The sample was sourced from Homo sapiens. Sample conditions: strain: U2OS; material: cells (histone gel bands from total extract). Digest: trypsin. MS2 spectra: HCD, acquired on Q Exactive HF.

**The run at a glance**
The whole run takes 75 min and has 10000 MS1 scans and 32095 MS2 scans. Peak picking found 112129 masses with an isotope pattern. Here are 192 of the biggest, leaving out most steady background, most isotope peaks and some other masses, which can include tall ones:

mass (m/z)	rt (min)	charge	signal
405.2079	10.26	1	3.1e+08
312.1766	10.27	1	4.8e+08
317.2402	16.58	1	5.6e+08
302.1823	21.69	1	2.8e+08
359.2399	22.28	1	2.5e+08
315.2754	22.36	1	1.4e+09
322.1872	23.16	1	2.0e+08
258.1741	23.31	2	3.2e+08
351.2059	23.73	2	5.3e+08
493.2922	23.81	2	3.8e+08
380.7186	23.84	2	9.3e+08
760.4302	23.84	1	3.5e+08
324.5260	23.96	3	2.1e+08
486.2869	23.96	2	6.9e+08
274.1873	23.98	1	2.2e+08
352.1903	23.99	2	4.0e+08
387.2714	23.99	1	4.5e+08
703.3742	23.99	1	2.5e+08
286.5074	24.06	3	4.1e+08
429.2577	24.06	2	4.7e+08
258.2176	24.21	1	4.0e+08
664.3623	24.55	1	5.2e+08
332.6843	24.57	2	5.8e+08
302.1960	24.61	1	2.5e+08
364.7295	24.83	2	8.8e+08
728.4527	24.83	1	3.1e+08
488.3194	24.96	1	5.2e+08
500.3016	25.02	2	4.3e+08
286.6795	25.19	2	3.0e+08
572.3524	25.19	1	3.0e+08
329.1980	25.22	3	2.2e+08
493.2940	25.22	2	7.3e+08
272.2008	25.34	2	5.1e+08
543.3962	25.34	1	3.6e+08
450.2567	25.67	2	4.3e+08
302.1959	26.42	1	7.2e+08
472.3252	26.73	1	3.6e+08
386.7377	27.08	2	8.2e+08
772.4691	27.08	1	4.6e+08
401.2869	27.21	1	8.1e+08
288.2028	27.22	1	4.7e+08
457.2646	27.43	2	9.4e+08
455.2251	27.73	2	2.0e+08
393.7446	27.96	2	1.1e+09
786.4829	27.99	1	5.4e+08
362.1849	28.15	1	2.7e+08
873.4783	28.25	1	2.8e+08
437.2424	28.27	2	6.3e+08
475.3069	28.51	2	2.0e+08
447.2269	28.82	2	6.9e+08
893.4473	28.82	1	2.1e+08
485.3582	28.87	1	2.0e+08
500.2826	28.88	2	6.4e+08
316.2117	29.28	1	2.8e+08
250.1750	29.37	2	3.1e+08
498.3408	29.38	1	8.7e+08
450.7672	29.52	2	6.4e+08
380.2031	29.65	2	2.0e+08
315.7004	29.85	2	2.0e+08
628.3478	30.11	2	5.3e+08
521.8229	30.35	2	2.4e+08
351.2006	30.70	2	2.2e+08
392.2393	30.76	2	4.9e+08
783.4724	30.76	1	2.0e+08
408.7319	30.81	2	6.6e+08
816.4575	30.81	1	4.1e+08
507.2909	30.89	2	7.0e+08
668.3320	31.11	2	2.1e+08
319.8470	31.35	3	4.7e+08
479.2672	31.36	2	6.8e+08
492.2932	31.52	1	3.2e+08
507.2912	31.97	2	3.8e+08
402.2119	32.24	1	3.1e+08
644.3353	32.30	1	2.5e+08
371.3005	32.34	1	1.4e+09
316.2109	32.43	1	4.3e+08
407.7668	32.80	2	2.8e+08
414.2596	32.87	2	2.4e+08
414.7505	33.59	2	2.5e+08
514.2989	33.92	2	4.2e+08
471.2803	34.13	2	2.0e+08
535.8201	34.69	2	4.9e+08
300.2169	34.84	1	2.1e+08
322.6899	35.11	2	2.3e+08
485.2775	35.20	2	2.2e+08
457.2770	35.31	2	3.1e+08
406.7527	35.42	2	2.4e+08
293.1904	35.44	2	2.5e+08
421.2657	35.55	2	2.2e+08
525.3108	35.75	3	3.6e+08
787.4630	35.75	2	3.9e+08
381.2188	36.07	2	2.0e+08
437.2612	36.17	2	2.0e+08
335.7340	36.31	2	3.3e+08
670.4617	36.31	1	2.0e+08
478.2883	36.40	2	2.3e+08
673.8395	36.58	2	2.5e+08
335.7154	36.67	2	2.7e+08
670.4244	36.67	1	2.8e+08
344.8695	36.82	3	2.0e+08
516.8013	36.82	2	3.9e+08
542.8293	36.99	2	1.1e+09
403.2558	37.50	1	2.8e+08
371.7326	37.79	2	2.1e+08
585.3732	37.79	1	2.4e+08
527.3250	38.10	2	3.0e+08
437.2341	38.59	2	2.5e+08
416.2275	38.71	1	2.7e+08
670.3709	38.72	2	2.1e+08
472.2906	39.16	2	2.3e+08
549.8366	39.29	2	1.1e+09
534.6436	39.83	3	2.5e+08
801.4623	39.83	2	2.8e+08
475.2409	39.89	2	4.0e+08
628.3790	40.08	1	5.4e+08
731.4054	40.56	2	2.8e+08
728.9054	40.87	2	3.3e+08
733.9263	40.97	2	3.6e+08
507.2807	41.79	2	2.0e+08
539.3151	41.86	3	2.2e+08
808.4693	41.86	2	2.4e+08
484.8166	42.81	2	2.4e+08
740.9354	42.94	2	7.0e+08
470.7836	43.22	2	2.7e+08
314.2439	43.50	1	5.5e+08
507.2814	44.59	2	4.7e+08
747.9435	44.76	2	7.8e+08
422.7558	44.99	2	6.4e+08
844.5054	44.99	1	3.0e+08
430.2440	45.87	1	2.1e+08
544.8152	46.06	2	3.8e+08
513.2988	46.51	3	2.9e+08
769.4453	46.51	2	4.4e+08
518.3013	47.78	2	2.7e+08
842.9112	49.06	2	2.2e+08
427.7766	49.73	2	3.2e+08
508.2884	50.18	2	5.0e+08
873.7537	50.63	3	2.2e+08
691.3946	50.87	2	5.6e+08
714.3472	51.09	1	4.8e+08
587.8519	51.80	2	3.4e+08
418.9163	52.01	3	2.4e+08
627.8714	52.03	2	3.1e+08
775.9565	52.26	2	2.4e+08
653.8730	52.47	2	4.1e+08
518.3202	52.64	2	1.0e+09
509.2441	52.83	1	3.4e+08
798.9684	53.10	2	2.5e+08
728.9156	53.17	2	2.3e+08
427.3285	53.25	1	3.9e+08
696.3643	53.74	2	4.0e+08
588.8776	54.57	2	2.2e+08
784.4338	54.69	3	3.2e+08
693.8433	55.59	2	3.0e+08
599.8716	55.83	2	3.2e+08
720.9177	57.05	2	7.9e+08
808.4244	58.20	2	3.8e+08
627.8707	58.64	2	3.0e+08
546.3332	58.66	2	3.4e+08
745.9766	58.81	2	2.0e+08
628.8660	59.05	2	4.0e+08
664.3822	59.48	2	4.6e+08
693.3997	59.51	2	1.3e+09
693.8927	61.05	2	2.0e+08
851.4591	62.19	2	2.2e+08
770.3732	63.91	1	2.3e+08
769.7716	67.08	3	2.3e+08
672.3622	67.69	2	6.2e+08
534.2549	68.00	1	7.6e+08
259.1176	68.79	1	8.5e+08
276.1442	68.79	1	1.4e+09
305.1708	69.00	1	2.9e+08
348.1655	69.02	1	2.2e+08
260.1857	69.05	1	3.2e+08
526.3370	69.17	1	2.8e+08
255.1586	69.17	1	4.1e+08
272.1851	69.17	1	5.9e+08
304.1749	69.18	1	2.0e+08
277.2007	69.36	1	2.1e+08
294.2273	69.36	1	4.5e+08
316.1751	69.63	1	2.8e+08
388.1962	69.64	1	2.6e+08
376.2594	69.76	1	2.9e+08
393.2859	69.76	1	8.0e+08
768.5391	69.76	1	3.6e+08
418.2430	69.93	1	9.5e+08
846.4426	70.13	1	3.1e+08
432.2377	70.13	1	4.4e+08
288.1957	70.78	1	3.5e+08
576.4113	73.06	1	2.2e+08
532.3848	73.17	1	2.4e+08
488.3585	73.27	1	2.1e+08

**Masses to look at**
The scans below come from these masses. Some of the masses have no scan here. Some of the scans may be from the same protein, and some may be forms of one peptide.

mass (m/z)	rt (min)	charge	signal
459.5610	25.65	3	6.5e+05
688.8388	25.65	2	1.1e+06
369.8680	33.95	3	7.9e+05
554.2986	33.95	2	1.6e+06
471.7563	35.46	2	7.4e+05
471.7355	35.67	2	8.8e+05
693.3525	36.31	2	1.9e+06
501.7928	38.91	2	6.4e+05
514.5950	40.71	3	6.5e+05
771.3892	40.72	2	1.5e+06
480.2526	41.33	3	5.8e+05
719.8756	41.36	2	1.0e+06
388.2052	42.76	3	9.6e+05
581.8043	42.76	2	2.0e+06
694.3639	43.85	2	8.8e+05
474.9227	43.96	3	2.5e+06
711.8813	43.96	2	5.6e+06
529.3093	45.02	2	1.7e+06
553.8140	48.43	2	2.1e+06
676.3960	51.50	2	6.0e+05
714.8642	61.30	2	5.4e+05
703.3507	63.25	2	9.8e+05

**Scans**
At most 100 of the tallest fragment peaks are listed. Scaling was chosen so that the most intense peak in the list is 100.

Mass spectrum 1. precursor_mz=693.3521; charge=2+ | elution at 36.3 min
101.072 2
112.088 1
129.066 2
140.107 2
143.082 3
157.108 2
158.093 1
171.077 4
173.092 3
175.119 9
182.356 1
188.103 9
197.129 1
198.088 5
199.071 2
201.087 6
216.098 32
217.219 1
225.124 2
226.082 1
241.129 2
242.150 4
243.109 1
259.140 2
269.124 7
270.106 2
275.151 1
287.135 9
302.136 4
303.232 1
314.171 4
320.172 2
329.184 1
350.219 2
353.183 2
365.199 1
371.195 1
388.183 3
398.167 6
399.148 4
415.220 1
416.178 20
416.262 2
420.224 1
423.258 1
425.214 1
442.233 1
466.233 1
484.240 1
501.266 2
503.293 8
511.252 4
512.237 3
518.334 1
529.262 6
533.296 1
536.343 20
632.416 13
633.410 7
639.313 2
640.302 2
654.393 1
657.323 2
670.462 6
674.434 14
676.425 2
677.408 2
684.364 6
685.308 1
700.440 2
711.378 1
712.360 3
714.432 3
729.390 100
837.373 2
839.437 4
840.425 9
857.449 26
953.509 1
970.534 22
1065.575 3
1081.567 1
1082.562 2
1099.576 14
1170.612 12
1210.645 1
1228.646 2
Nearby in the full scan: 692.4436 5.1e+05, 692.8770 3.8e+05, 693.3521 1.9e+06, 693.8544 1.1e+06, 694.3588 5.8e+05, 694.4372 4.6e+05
Fragment ions: 175.12 = y1 | 416.26 = y3 | 503.29 = y4 | 729.39 = y6 | 365.20 = y6++ | 857.45 = y7 | 970.53 = y8 | 1099.58 = y9 | 1170.61 = y10 | 216.10 = b2 | 287.14 = b3 | 416.18 = b4 | 529.26 = b5 | 657.32 = b6 | 157.11 = y1-H2O | 158.09 = y1-NH3 | 711.38 = y6-H2O | 712.36 = y6-NH3 | 839.44 = y7-H2O | 840.43 = y7-NH3 | 420.22 = y7-H2O++ | 953.51 = y8-NH3 | 1081.57 = y9-H2O | 198.09 = b2-H2O | 199.07 = b2-NH3 | 269.12 = b3-H2O | 270.11 = b3-NH3 | 398.17 = b4-H2O | 399.15 = b4-NH3 | 511.25 = b5-H2O | 512.24 = b5-NH3 | 639.31 = b6-H2O | 188.10 = a2 | 259.14 = a3 | 388.18 = a4 | 501.27 = a5 | 173.09 = internal TA | 201.09 = internal AE | 242.15 = internal LQ | 302.14 = internal TAE | 314.17 = internal AEL | 329.18 = internal SGK[Propionyl] | 353.18 = internal ELQ-H2O | 371.20 = internal ELQ | 415.22 = internal TAEL | 442.23 = internal AELQ | 101.07 = Q immonium | 112.09 = R-NH3 immonium
Hits:
- NTAELQPESGK[Propionyl]R (prob. 0.90)
From: Protein phosphatase 1G (PPM1G, O15355)

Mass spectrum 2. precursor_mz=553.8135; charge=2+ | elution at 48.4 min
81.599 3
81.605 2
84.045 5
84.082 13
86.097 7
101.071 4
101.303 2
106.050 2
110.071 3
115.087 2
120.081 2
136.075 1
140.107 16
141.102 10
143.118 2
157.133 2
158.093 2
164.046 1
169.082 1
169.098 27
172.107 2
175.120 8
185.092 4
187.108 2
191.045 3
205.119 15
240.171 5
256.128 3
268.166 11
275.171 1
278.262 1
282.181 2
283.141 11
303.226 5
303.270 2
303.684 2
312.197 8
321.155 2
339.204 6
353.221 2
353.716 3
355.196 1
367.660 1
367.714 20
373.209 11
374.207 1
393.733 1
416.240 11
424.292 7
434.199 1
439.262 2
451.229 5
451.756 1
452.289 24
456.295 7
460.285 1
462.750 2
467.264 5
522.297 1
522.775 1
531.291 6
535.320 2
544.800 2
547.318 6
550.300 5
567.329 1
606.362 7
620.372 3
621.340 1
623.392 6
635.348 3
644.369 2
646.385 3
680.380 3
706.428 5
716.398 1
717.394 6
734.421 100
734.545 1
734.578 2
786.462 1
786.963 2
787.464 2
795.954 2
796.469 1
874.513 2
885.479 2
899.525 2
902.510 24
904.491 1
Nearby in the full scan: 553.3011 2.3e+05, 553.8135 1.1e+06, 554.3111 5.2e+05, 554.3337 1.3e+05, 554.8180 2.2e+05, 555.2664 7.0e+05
Fragment ions: 106.05 = y1 | 205.12 = y2 | 373.21 = y4 | 282.18 = b2 | 339.20 = b3 | 452.29 = b4 | 275.17 = b5++ | 606.36 = b6 | 303.68 = b6++ | 734.42 = b7 | 367.71 = b7++ | 416.24 = b8++ | 902.51 = b9 | 451.76 = b9++ | 187.11 = y2-H2O | 355.20 = y4-H2O | 904.49 = y10-H2O | 717.39 = b7-NH3 | 885.48 = b9-NH3 | 157.13 = a1 | 424.29 = a4 | 706.43 = a7 | 874.51 = a9 | 141.10 = internal PA-CO | 169.10 = internal PA | 268.17 = internal PGL | 283.14 = internal PGQ | 451.23 = internal PGQPA | 550.30 = internal PGLPGQ | 84.05 = Q-NH3 immonium | 84.08 = K-NH3 immonium | 86.10 = L/I immonium | 101.07 = Q immonium
Hits:
- [Propionyl]-KPGLPGQPAVS (prob. 0.55)
- K[Propionyl]PGLPGQPAVS (prob. 0.35)
These differ only in where the modification sits.
From: Serine--tRNA ligase, mitochondrial (SARS2, Q9NP81)

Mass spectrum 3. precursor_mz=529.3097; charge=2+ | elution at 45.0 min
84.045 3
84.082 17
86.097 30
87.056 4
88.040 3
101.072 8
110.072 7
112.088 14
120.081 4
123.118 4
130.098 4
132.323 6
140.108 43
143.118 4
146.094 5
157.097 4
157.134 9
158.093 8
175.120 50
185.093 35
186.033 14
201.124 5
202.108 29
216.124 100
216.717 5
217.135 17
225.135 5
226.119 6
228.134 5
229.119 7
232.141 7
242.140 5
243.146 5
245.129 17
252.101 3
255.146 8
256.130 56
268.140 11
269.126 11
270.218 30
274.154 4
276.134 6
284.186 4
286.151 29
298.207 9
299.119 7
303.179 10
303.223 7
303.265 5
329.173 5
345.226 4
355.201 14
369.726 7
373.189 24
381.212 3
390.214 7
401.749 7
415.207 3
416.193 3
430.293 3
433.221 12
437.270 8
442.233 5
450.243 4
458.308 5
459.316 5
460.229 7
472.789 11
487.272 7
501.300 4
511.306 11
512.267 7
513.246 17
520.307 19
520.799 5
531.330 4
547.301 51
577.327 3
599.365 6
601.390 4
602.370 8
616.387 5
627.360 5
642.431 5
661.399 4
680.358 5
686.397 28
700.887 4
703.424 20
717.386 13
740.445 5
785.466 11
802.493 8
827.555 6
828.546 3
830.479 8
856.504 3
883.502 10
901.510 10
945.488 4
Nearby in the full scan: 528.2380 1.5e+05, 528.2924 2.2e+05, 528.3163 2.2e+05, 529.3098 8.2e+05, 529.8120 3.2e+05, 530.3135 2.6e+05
Fragment ions: 175.12 = y1 | 430.29 = y3 | 616.39 = y5 | 703.42 = y6 | 802.49 = y7 | 401.75 = y7++ | 437.27 = y8++ | 472.79 = y9++ | 185.09 = b2 | 256.13 = b3 | 355.20 = b4 | 442.23 = b5 | 883.50 = b9 | 158.09 = y1-NH3 | 599.37 = y5-NH3 | 686.40 = y6-NH3 | 785.47 = y7-NH3 | 856.50 = y8-NH3 | 157.10 = a2 | 228.13 = a3 | 520.31 = precursor-H2O++ | 520.80 = precursor-NH3++ | 112.09 = R-NH3 immonium
Hits:
- [Acetyl]-AAAVSSVVRR (prob. 0.99)
From: RAB7A-interacting MON1-CCZ1 complex subunit 1 (RIMOC1, A6NDU8)

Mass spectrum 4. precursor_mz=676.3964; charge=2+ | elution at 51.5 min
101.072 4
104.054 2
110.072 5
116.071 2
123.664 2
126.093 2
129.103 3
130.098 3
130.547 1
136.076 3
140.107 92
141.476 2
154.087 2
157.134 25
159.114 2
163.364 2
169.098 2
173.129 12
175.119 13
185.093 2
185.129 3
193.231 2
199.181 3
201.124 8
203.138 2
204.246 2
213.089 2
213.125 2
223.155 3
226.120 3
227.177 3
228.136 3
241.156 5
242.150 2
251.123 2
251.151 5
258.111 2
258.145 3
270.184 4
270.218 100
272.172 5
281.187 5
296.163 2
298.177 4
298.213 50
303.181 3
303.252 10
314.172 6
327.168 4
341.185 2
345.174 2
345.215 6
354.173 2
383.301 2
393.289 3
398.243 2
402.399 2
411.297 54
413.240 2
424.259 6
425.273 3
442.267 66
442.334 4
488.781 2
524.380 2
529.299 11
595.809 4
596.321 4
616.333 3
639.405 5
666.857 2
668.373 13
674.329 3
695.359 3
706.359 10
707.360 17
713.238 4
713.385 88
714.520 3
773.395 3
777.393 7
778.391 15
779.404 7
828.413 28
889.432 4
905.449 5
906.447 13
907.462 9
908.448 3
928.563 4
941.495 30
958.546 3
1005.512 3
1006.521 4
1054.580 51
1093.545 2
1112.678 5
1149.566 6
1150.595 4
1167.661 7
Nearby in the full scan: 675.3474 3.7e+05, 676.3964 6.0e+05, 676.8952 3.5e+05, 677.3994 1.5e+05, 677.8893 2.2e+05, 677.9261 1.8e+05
Fragment ions: 345.22 = y3 | 442.27 = y4 | 529.30 = y5 | 616.33 = y6 | 713.39 = y7 | 828.41 = y8 | 941.50 = y9 | 1054.58 = y10 | 1167.66 = y11 | 298.21 = b2 | 411.30 = b3 | 524.38 = b4 | 639.41 = b5 | 129.10 = y1-H2O | 424.26 = y4-H2O | 281.19 = b2-NH3 | 393.29 = b3-H2O | 157.13 = a1 | 270.22 = a2 | 383.30 = a3 | 185.09 = internal PS | 199.18 = internal LL-CO | 213.09 = internal DP | 227.18 = internal LL | 296.16 = internal PPT
Hits:
- K[Propionyl]LLLDPSSPPTK (prob. 0.90)
From: Ragulator complex protein LAMTOR1 (LAMTOR1, Q6IAA8)

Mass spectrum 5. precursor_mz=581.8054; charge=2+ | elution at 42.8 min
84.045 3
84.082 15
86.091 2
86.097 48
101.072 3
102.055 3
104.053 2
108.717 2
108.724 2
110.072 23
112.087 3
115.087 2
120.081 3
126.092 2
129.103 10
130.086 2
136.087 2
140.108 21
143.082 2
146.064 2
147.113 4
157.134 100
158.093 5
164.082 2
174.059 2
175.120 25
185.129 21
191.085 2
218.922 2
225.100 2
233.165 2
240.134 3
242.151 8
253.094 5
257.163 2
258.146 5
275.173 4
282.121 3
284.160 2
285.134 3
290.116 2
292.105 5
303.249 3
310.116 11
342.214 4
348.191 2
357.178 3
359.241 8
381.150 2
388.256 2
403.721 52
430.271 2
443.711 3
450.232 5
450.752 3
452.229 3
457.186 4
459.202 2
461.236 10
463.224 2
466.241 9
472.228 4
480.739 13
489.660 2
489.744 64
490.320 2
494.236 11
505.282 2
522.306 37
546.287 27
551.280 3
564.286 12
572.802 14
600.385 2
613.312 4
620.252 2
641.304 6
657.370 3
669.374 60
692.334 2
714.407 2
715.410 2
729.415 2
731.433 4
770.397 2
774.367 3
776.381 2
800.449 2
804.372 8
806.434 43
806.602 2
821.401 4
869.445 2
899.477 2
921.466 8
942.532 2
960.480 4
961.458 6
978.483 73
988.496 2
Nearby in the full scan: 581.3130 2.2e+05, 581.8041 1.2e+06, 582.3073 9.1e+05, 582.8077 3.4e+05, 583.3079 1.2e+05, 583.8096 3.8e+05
Fragment ions: 175.12 = y1 | 359.24 = y2 | 522.31 = y3 | 669.37 = y4 | 806.43 = y5 | 403.72 = y5++ | 921.47 = y6 | 461.24 = y6++ | 978.48 = y7 | 489.74 = y7++ | 546.29 = y8++ | 185.13 = b2 | 242.15 = b3 | 357.18 = b4 | 494.24 = b5 | 641.30 = b6 | 804.37 = b7 | 988.50 = b8 | 158.09 = y1-NH3 | 342.21 = y2-NH3 | 505.28 = y3-NH3 | 452.23 = y6-H2O++ | 960.48 = y7-H2O | 961.46 = y7-NH3 | 480.74 = y7-H2O++ | 157.13 = a2 | 466.24 = a5 | 613.31 = a6 | 572.80 = precursor-H2O++ | 225.10 = internal DH-CO | 253.09 = internal DH | 285.13 = internal HF | 310.12 = internal GDH | 348.19 = internal YK[Propionyl] | 457.19 = internal GDHF | 86.10 = L/I immonium | 110.07 = H immonium | 112.09 = R-NH3 immonium | 120.08 = F immonium
Hits:
- AIGDHFYK[Propionyl]R (prob. 0.90)
From: Protein phosphatase 1G (PPM1G, O15355)

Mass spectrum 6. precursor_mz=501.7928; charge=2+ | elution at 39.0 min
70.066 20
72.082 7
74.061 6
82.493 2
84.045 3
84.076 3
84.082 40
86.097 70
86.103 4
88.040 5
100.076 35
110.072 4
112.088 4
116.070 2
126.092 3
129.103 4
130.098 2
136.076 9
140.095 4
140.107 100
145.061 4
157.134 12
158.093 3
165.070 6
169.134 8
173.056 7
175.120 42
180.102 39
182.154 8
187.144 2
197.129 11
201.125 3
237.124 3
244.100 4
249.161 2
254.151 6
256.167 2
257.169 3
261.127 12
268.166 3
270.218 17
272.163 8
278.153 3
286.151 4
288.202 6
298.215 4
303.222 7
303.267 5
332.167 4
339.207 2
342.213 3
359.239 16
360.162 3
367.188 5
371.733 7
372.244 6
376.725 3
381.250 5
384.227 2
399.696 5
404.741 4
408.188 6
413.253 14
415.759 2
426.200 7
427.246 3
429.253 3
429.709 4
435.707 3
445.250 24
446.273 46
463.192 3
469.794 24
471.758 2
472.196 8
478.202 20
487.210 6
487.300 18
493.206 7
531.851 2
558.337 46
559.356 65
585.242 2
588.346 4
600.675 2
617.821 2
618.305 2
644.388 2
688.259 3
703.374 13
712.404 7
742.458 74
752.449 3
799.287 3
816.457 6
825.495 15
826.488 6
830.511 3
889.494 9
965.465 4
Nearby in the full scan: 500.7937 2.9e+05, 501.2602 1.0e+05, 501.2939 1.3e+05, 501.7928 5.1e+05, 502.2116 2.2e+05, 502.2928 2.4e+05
Fragment ions: 175.12 = y1 | 288.20 = y2 | 359.24 = y3 | 487.30 = y4 | 558.34 = y5 | 742.46 = y6 | 371.73 = y6++ | 889.49 = y7 | 261.13 = b2 | 445.25 = b3 | 158.09 = y1-NH3 | 342.21 = y3-NH3 | 825.50 = y7-CH4SO | 197.13 = b2-CH4SO | 381.25 = b3-CH4SO | 469.79 = precursor-CH4SO++ | 384.23 = internal K[Propionyl]AQ | 84.05 = Q-NH3 immonium | 86.10 = L/I immonium | 112.09 = R-NH3 immonium
Hits:
- IM[Oxidation]K[Propionyl]AQALR (prob. 0.90)
From: Heat shock protein HSP 90-beta (HSP90AB1, P08238) (or a close relative)

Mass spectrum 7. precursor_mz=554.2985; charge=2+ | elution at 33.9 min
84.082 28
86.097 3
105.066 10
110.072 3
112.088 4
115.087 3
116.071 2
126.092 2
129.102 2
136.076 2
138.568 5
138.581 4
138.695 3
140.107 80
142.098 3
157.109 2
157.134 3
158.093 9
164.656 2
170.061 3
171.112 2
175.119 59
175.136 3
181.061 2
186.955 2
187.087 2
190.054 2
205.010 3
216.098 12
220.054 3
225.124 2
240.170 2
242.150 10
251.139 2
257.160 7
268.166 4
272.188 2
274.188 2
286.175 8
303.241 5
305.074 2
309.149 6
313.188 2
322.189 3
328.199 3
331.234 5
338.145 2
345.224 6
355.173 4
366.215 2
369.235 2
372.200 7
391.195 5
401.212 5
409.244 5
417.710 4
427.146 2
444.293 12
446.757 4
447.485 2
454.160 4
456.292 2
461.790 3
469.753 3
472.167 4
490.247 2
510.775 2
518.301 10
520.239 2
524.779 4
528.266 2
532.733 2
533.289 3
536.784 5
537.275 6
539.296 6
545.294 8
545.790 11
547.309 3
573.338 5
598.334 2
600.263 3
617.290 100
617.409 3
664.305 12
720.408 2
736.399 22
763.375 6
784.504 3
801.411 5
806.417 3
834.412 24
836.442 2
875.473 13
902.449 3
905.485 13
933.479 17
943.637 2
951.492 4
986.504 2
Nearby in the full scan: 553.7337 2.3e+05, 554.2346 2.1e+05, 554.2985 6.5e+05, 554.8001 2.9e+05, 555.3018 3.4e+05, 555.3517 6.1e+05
Fragment ions: 175.12 = y1 | 274.19 = y2 | 345.22 = y3 | 444.29 = y4 | 573.34 = y5 | 736.40 = y6 | 446.76 = y7++ | 216.10 = b2 | 372.20 = b3 | 664.31 = b5 | 763.38 = b6 | 834.41 = b7 | 417.71 = b7++ | 933.48 = b8 | 157.11 = y1-H2O | 158.09 = y1-NH3 | 257.16 = y2-NH3 | 328.20 = y3-NH3 | 875.47 = y7-NH3 | 355.17 = b3-NH3 | 806.42 = a7 | 905.49 = a8 | 545.29 = precursor-H2O++ | 545.79 = precursor-NH3++ | 112.09 = R-NH3 immonium | 136.08 = Y immonium
Hits:
- SQRYEVAVR (prob. 0.99)
From: Peroxisomal acyl-coenzyme A oxidase 1 (ACOX1, Q15067)

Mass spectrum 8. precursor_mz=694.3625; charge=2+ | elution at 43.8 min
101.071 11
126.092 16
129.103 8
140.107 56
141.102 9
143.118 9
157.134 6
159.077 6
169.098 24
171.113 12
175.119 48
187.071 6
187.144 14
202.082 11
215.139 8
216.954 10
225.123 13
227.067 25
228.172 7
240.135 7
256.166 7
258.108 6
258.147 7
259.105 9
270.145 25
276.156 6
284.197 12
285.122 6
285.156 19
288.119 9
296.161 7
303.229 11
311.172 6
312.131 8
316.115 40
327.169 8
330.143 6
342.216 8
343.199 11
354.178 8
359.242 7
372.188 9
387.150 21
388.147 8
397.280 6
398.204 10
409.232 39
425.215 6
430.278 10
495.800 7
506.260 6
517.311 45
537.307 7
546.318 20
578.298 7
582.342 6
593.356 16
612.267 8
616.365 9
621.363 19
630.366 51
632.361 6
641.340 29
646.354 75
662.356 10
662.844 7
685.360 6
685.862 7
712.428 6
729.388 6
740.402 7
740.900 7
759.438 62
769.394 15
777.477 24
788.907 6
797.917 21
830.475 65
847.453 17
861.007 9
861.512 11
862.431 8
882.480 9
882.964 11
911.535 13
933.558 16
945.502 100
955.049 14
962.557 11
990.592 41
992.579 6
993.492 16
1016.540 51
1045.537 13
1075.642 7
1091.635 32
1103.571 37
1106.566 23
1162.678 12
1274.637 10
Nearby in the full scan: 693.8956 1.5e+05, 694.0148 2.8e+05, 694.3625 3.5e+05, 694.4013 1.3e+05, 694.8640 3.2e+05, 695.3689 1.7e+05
Fragment ions: 175.12 = y1 | 359.24 = y2 | 430.28 = y3 | 517.31 = y4 | 646.35 = y5 | 759.44 = y6 | 830.48 = y7 | 945.50 = y8 | 1016.54 = y9 | 1103.57 = y10 | 1274.64 = y12 | 171.11 = b2 | 285.16 = b3 | 372.19 = b4 | 342.22 = y2-NH3 | 354.18 = b4-H2O | 425.22 = b5-H2O | 612.27 = b7-NH3 | 143.12 = a2 | 685.36 = precursor-H2O++ | 258.11 = internal ADA | 259.11 = internal GNS | 288.12 = internal ESA | 330.14 = internal GNSA | 343.20 = internal SAK[Propionyl] | 388.15 = internal NSAD | 685.86 = precursor-H2O++ isotope
Hits:
- LGNSADALESAK[Propionyl]R (prob. 0.90)
From: Peroxisomal membrane protein 11B (PEX11B, O96011)

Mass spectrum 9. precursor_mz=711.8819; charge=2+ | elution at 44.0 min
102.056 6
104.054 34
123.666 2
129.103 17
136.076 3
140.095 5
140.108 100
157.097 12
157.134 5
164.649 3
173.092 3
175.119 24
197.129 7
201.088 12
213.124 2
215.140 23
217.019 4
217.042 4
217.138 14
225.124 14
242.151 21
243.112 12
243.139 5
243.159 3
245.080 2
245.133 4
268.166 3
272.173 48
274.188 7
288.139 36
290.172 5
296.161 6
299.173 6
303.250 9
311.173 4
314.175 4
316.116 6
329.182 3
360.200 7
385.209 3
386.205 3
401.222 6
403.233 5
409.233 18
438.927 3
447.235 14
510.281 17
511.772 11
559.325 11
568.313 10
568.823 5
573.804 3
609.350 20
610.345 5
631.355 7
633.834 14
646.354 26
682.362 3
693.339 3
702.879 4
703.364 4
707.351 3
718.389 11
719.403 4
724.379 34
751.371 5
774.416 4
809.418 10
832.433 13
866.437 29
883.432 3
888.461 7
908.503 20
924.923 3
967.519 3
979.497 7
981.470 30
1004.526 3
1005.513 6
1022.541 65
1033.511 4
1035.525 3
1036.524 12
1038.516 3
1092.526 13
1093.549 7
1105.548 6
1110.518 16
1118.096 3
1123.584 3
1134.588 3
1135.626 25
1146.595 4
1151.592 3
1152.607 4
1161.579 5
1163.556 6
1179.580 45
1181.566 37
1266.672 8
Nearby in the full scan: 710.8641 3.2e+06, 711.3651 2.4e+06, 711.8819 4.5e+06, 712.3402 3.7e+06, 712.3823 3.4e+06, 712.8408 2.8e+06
Fragment ions: 175.12 = y1 | 272.17 = y2 | 409.23 = y3 | 510.28 = y4 | 609.35 = y5 | 724.38 = y6 | 908.50 = y7 | 1022.54 = y8 | 511.77 = y8++ | 1135.63 = y9 | 568.31 = y9++ | 1266.67 = y10 | 633.83 = y10++ | 157.10 = b2 | 288.14 = b3 | 401.22 = b4 | 1151.59 = b10 | 707.35 = y6-NH3 | 1004.53 = y8-H2O | 1005.51 = y8-NH3 | 682.36 = b6-NH3 | 129.10 = a2 | 702.88 = precursor-H2O++ | 703.36 = precursor-NH3++ | 104.05 = M immonium
Hits:
- GVMINK[Propionyl]DVTHPR (prob. 0.90)
From: T-complex protein 1 subunit gamma (CCT3, P49368)

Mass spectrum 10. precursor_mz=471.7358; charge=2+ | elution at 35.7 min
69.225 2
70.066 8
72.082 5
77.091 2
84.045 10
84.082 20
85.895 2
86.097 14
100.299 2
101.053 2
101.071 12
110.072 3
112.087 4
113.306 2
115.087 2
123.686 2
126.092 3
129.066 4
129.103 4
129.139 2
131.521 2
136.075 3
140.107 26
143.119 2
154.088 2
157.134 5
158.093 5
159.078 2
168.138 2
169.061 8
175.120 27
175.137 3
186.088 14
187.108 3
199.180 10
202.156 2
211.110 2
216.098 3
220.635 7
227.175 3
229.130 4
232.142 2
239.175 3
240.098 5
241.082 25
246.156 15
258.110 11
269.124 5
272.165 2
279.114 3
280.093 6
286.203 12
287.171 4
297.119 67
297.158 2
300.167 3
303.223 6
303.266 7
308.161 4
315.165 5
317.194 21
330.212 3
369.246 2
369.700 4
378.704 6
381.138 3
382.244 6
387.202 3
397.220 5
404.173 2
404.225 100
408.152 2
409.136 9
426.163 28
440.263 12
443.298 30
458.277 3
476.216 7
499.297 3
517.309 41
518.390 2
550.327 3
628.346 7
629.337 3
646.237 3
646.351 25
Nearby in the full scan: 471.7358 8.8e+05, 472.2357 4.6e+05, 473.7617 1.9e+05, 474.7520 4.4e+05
Fragment ions: 175.12 = y1 | 246.16 = y2 | 317.19 = y3 | 404.23 = y4 | 517.31 = y5 | 646.35 = y6 | 169.06 = b2 | 297.12 = b3 | 426.16 = b4 | 158.09 = y1-NH3 | 229.13 = y2-NH3 | 300.17 = y3-NH3 | 387.20 = y4-NH3 | 499.30 = y5-H2O | 628.35 = y6-H2O | 315.17 = y6-NH3++ | 378.70 = y7-H2O++ | 280.09 = b3-NH3 | 408.15 = b4-H2O | 409.14 = b4-NH3 | 84.05 = a1 | 269.12 = a3 | 159.08 = internal SA | 186.09 = internal GQ | 240.10 = internal QE-H2O | 258.11 = internal QE | 86.10 = L/I immonium | 101.07 = Q immonium | 112.09 = R-NH3 immonium
Hits:
- [Gln->pyro-Glu]-QGQELSAAR (prob. 0.99)
From: UBX domain-containing protein 1 (UBXN1, Q04323)

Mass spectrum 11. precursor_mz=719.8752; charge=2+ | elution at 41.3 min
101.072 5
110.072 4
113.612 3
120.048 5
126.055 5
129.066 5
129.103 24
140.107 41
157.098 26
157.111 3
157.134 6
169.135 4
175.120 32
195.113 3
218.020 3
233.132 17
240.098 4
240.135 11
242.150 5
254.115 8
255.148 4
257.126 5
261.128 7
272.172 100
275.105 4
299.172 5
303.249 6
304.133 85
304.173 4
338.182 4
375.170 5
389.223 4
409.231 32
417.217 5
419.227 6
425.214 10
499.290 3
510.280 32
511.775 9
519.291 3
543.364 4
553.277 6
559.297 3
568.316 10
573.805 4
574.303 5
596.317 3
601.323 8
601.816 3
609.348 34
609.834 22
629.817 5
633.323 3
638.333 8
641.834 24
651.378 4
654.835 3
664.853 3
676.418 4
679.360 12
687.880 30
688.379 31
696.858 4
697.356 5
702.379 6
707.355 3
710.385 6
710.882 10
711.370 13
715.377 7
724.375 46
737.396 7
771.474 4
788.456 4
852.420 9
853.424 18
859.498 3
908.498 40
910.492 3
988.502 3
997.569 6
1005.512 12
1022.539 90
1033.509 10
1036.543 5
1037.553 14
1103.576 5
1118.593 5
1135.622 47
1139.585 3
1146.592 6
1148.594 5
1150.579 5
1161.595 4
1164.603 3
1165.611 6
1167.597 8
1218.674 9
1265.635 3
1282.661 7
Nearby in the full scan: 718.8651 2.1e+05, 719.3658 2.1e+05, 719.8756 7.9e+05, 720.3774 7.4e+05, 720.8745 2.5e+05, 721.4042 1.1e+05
Against scan 9, the neutral mass is about 15.99 Da heavier. The peaks in common include scan 9's y4, y5, y6, y7, y8, y8++, y9 and y9++. Moved by the same mass, divided by the ion's charge: scan 9's b3 to 304.13, b4 to 417.22, y10 to 1282.66, y10++ to 641.83.
Fragment ions: 175.12 = y1 | 272.17 = y2 | 409.23 = y3 | 510.28 = y4 | 609.35 = y5 | 724.38 = y6 | 908.50 = y7 | 1022.54 = y8 | 511.78 = y8++ | 1135.62 = y9 | 568.32 = y9++ | 1282.66 = y10 | 641.83 = y10++ | 157.10 = b2 | 304.13 = b3 | 417.22 = b4 | 715.38 = b6 | 255.15 = y2-NH3 | 707.36 = y6-NH3 | 1005.51 = y8-NH3 | 1118.59 = y9-NH3 | 1265.64 = y10-NH3 | 609.83 = y10-CH4SO++ | 633.32 = y10-NH3++ | 240.14 = b3-CH4SO | 129.10 = a2 | 389.22 = a4 | 687.88 = precursor-CH4SO++ | 711.37 = precursor-NH3++ | 233.13 = internal M[Oxidation]I-CO | 261.13 = internal M[Oxidation]I | 299.17 = internal NK[Propionyl] | 338.18 = internal VTH | 375.17 = internal M[Oxidation]IN | 110.07 = H immonium | 688.38 = precursor-CH4SO++ isotope
Hits:
- GVM[Oxidation]INK[Propionyl]DVTHPR (prob. 0.90)
From: T-complex protein 1 subunit gamma (CCT3, P49368)

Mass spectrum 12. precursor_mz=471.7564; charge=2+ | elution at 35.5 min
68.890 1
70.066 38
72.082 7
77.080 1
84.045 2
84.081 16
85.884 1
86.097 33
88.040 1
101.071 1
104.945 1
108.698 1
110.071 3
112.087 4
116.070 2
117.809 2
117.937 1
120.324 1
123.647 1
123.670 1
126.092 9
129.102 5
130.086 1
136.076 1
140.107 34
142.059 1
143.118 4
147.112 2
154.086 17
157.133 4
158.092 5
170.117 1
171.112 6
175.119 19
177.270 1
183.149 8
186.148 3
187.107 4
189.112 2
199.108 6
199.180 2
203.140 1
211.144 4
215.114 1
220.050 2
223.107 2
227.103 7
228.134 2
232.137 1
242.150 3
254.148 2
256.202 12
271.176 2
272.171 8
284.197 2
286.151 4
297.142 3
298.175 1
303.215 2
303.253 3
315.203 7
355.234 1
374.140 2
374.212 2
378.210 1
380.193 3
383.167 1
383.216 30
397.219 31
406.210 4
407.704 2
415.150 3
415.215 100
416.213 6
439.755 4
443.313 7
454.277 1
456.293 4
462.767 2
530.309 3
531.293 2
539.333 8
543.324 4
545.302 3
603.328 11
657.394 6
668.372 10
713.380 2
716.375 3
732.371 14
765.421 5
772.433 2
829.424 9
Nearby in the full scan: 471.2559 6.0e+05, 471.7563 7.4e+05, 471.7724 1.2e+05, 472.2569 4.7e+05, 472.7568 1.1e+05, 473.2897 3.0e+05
Fragment ions: 175.12 = y1 | 272.17 = y2 | 456.29 = y3 | 603.33 = y4 | 732.37 = y5 | 829.42 = y6 | 415.22 = y6++ | 211.14 = b2 | 158.09 = y1-NH3 | 539.33 = y4-CH4SO | 668.37 = y5-CH4SO | 765.42 = y6-CH4SO | 383.22 = y6-CH4SO++ | 406.21 = y6-H2O++ | 183.15 = a2 | 439.76 = precursor-CH4SO++ | 199.11 = internal PE-CO | 227.10 = internal PE | 374.14 = internal PEM[Oxidation] | 70.07 = P immonium | 84.05 = E-H2O immonium | 86.10 = L/I immonium | 112.09 = R-NH3 immonium
Hits:
- LPEM[Oxidation]K[Propionyl]PR (prob. 0.90)
From: Protein AAR2 homolog (AAR2, Q9Y312)

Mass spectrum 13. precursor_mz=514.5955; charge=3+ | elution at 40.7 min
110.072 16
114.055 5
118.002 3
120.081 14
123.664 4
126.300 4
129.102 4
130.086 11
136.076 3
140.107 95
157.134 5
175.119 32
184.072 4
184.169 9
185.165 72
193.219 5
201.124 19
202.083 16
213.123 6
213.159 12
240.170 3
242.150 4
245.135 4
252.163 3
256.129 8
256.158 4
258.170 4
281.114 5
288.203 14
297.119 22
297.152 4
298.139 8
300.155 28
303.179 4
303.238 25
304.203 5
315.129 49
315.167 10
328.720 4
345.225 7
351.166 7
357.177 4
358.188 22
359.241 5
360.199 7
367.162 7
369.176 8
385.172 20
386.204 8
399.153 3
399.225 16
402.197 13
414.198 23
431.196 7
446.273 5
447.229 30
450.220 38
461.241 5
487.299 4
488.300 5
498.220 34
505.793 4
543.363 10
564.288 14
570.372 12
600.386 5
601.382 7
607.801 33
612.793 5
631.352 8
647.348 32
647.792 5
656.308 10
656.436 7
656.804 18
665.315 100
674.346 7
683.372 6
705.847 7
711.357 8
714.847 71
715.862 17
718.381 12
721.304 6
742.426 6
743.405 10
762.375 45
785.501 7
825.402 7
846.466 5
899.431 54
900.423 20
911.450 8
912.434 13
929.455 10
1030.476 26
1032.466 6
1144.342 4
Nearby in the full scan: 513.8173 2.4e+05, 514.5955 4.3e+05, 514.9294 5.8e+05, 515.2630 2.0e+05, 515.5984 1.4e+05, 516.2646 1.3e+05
Fragment ions: 175.12 = y1 | 288.20 = y2 | 345.23 = y3 | 446.27 = y4 | 647.35 = y6 | 762.38 = y7 | 899.43 = y8 | 450.22 = y8++ | 1030.48 = y9 | 607.80 = y10++ | 665.32 = y11++ | 714.85 = y12++ | 213.16 = b2 | 656.31 = y11-H2O++ | 656.80 = y11-NH3++ | 705.85 = y12-H2O++ | 185.17 = a2 | 184.07 = internal SN-H2O | 202.08 = internal SN | 300.16 = internal DK[Propionyl] | 386.20 = internal NTGI | 399.23 = internal VDK[Propionyl] | 431.20 = internal DK[Propionyl]M | 110.07 = H immonium
Hits:
- IVDK[Propionyl]MHDSNTGIR (prob. 0.90)
From: Pleckstrin-2 (PLEK2, Q9NYT0)

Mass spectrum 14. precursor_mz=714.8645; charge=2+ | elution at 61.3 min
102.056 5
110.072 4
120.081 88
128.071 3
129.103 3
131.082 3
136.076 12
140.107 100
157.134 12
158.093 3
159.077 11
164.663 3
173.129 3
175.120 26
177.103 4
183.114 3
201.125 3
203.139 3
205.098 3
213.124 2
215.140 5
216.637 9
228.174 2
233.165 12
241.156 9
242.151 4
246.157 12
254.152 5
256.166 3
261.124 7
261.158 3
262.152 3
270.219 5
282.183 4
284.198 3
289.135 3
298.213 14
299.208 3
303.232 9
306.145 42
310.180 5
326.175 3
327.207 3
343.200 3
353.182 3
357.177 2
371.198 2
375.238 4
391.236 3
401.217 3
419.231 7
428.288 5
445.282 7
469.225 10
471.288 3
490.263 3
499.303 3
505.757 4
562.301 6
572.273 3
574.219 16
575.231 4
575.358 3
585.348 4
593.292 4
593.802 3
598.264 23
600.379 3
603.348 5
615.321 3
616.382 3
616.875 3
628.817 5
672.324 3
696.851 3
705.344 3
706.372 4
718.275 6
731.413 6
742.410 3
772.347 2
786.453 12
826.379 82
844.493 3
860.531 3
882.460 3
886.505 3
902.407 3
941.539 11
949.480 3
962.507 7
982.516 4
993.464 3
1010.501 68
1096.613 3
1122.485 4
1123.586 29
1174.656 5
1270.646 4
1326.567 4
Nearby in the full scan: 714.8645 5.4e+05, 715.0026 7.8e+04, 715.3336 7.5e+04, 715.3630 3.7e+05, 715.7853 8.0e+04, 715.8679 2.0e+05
Fragment ions: 175.12 = y1 | 469.23 = y3 | 598.26 = y4 | 826.38 = y6 | 1010.50 = y7 | 505.76 = y7++ | 562.30 = y8++ | 1270.65 = y9 | 159.08 = b2 | 306.15 = b3 | 419.23 = b4 | 603.35 = b5 | 1123.59 = b9 | 158.09 = y1-NH3 | 289.14 = y2-NH3 | 993.46 = y7-NH3 | 401.22 = b4-H2O | 585.35 = b5-H2O | 131.08 = a2 | 391.24 = a4 | 575.36 = a5 | 177.10 = internal GF-CO | 205.10 = internal GF | 270.22 = internal LK[Propionyl]-CO | 298.21 = internal LK[Propionyl] | 445.28 = internal FLK[Propionyl] | 102.06 = E immonium | 120.08 = F immonium | 136.08 = Y immonium
Hits:
- TGFLK[Propionyl]IDEYMR (prob. 0.90)
From: Protein phosphatase 1B (PPM1B, O75688)

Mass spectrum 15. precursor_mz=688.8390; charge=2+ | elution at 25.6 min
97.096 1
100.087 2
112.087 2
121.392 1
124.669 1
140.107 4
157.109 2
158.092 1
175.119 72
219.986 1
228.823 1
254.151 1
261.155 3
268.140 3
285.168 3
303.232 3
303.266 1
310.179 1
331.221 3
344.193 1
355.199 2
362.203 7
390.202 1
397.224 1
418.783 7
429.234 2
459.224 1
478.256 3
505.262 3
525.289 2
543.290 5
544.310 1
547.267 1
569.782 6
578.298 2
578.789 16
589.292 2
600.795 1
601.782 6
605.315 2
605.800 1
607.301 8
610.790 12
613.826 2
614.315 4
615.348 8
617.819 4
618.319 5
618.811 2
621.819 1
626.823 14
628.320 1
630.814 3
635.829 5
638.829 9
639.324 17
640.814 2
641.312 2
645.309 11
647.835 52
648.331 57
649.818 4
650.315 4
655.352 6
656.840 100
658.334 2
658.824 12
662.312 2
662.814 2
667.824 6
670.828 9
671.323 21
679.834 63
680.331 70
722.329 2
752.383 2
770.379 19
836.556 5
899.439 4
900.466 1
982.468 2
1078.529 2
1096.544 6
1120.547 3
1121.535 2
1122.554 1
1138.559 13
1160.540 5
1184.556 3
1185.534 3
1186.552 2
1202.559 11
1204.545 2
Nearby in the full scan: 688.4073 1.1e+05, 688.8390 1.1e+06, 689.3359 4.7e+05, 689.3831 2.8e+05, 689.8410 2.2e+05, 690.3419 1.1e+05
Fragment ions: 175.12 = y1 | 331.22 = y2 | 478.26 = y3 | 607.30 = y4 | 722.33 = y5 | 285.17 = b2 | 655.35 = b5 | 770.38 = b6 | 1202.56 = b9 | 601.78 = b9++ | 157.11 = y1-H2O | 158.09 = y1-NH3 | 589.29 = y4-H2O | 268.14 = b2-NH3 | 982.47 = b8-CH4SO | 1138.56 = b9-CH4SO | 1184.56 = b9-H2O | 1185.53 = b9-NH3 | 656.84 = precursor-CH4SO++ | 679.83 = precursor-H2O++ | 680.33 = precursor-NH3++ | 112.09 = R-NH3 immonium
Hits:
- QRLQEDEM[Oxidation]RR (prob. 0.99)
From: UBX domain-containing protein 1 (UBXN1, Q04323)

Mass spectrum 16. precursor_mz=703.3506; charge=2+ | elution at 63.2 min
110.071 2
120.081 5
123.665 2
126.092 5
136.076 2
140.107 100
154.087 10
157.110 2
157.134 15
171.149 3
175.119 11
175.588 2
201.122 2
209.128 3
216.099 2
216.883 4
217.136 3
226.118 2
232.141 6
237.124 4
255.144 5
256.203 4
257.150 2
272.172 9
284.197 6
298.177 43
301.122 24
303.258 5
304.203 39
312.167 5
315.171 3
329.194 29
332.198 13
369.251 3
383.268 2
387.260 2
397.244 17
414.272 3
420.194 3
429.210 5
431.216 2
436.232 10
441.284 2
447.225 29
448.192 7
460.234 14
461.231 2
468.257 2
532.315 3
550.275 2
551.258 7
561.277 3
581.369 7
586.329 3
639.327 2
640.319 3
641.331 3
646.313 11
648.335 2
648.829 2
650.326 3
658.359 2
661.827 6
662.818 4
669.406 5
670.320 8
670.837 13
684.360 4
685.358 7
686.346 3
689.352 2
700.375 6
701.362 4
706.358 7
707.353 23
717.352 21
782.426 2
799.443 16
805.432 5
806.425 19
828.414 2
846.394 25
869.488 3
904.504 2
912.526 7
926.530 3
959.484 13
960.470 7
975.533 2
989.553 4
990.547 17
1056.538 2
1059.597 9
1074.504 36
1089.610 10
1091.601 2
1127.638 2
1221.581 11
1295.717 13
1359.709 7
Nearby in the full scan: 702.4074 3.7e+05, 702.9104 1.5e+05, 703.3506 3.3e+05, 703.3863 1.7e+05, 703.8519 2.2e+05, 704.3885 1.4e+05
Fragment ions: 175.12 = y1 | 232.14 = y2 | 329.19 = y3 | 460.23 = y4 | 646.31 = y5 | 717.35 = y6 | 846.39 = y7 | 959.48 = y8 | 1074.50 = y9 | 1221.58 = y10 | 332.20 = b2 | 447.23 = b3 | 689.35 = b5 | 157.11 = y1-H2O | 312.17 = y3-NH3 | 315.17 = b2-NH3 | 429.21 = b3-H2O | 157.13 = a1 | 304.20 = a2 | 120.08 = F immonium
Hits:
- K[Propionyl]FDIEAWMPGR (prob. 0.90)
From: Serine--tRNA ligase, mitochondrial (SARS2, Q9NP81)

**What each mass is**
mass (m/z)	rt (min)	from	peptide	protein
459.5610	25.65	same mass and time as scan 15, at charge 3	QRLQEDEM[Oxidation]RR	UBXN1
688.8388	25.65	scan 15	QRLQEDEM[Oxidation]RR	UBXN1
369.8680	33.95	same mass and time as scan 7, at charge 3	SQRYEVAVR	ACOX1
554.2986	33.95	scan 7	SQRYEVAVR	ACOX1
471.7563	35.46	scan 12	LPEM[Oxidation]K[Propionyl]PR	AAR2
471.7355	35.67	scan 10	[Gln->pyro-Glu]-QGQELSAAR	UBXN1
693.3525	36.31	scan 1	NTAELQPESGK[Propionyl]R	PPM1G
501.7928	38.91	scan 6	IM[Oxidation]K[Propionyl]AQALR	HSP90AB1 (or a close relative)
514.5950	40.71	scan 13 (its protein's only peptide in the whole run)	IVDK[Propionyl]MHDSNTGIR	PLEK2 (rests on one peptide)
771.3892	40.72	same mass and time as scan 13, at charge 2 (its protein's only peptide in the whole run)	IVDK[Propionyl]MHDSNTGIR	PLEK2 (rests on one peptide)
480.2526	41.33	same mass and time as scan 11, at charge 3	GVM[Oxidation]INK[Propionyl]DVTHPR	CCT3
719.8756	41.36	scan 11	GVM[Oxidation]INK[Propionyl]DVTHPR	CCT3
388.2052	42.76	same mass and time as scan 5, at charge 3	AIGDHFYK[Propionyl]R	PPM1G
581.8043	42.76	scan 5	AIGDHFYK[Propionyl]R	PPM1G
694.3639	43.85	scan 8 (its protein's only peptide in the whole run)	LGNSADALESAK[Propionyl]R	PEX11B (rests on one peptide)
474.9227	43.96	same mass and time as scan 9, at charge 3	GVMINK[Propionyl]DVTHPR	CCT3
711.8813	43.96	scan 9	GVMINK[Propionyl]DVTHPR	CCT3
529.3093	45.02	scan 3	[Acetyl]-AAAVSSVVRR	RIMOC1
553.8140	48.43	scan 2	[Propionyl]-KPGLPGQPAVS (site uncertain)	SARS2
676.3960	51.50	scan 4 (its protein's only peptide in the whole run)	K[Propionyl]LLLDPSSPPTK	LAMTOR1 (rests on one peptide)
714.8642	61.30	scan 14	TGFLK[Propionyl]IDEYMR	PPM1B
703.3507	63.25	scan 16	K[Propionyl]FDIEAWMPGR	SARS2

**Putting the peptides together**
- Scans 1 and 5: 2 peptides of Protein phosphatase 1G (PPM1G, O15355). These scans cover residues 399-407 and 509-520 of its 546 residues.
- Scans 2 and 16: 2 peptides of Serine--tRNA ligase, mitochondrial (SARS2, Q9NP81). These scans cover residues 403-413 and 508-518 of its 518 residues.
- Scans 10 and 15: 2 peptides of UBX domain-containing protein 1 (UBXN1, Q04323). These scans cover residues 127-145 of its 297 residues.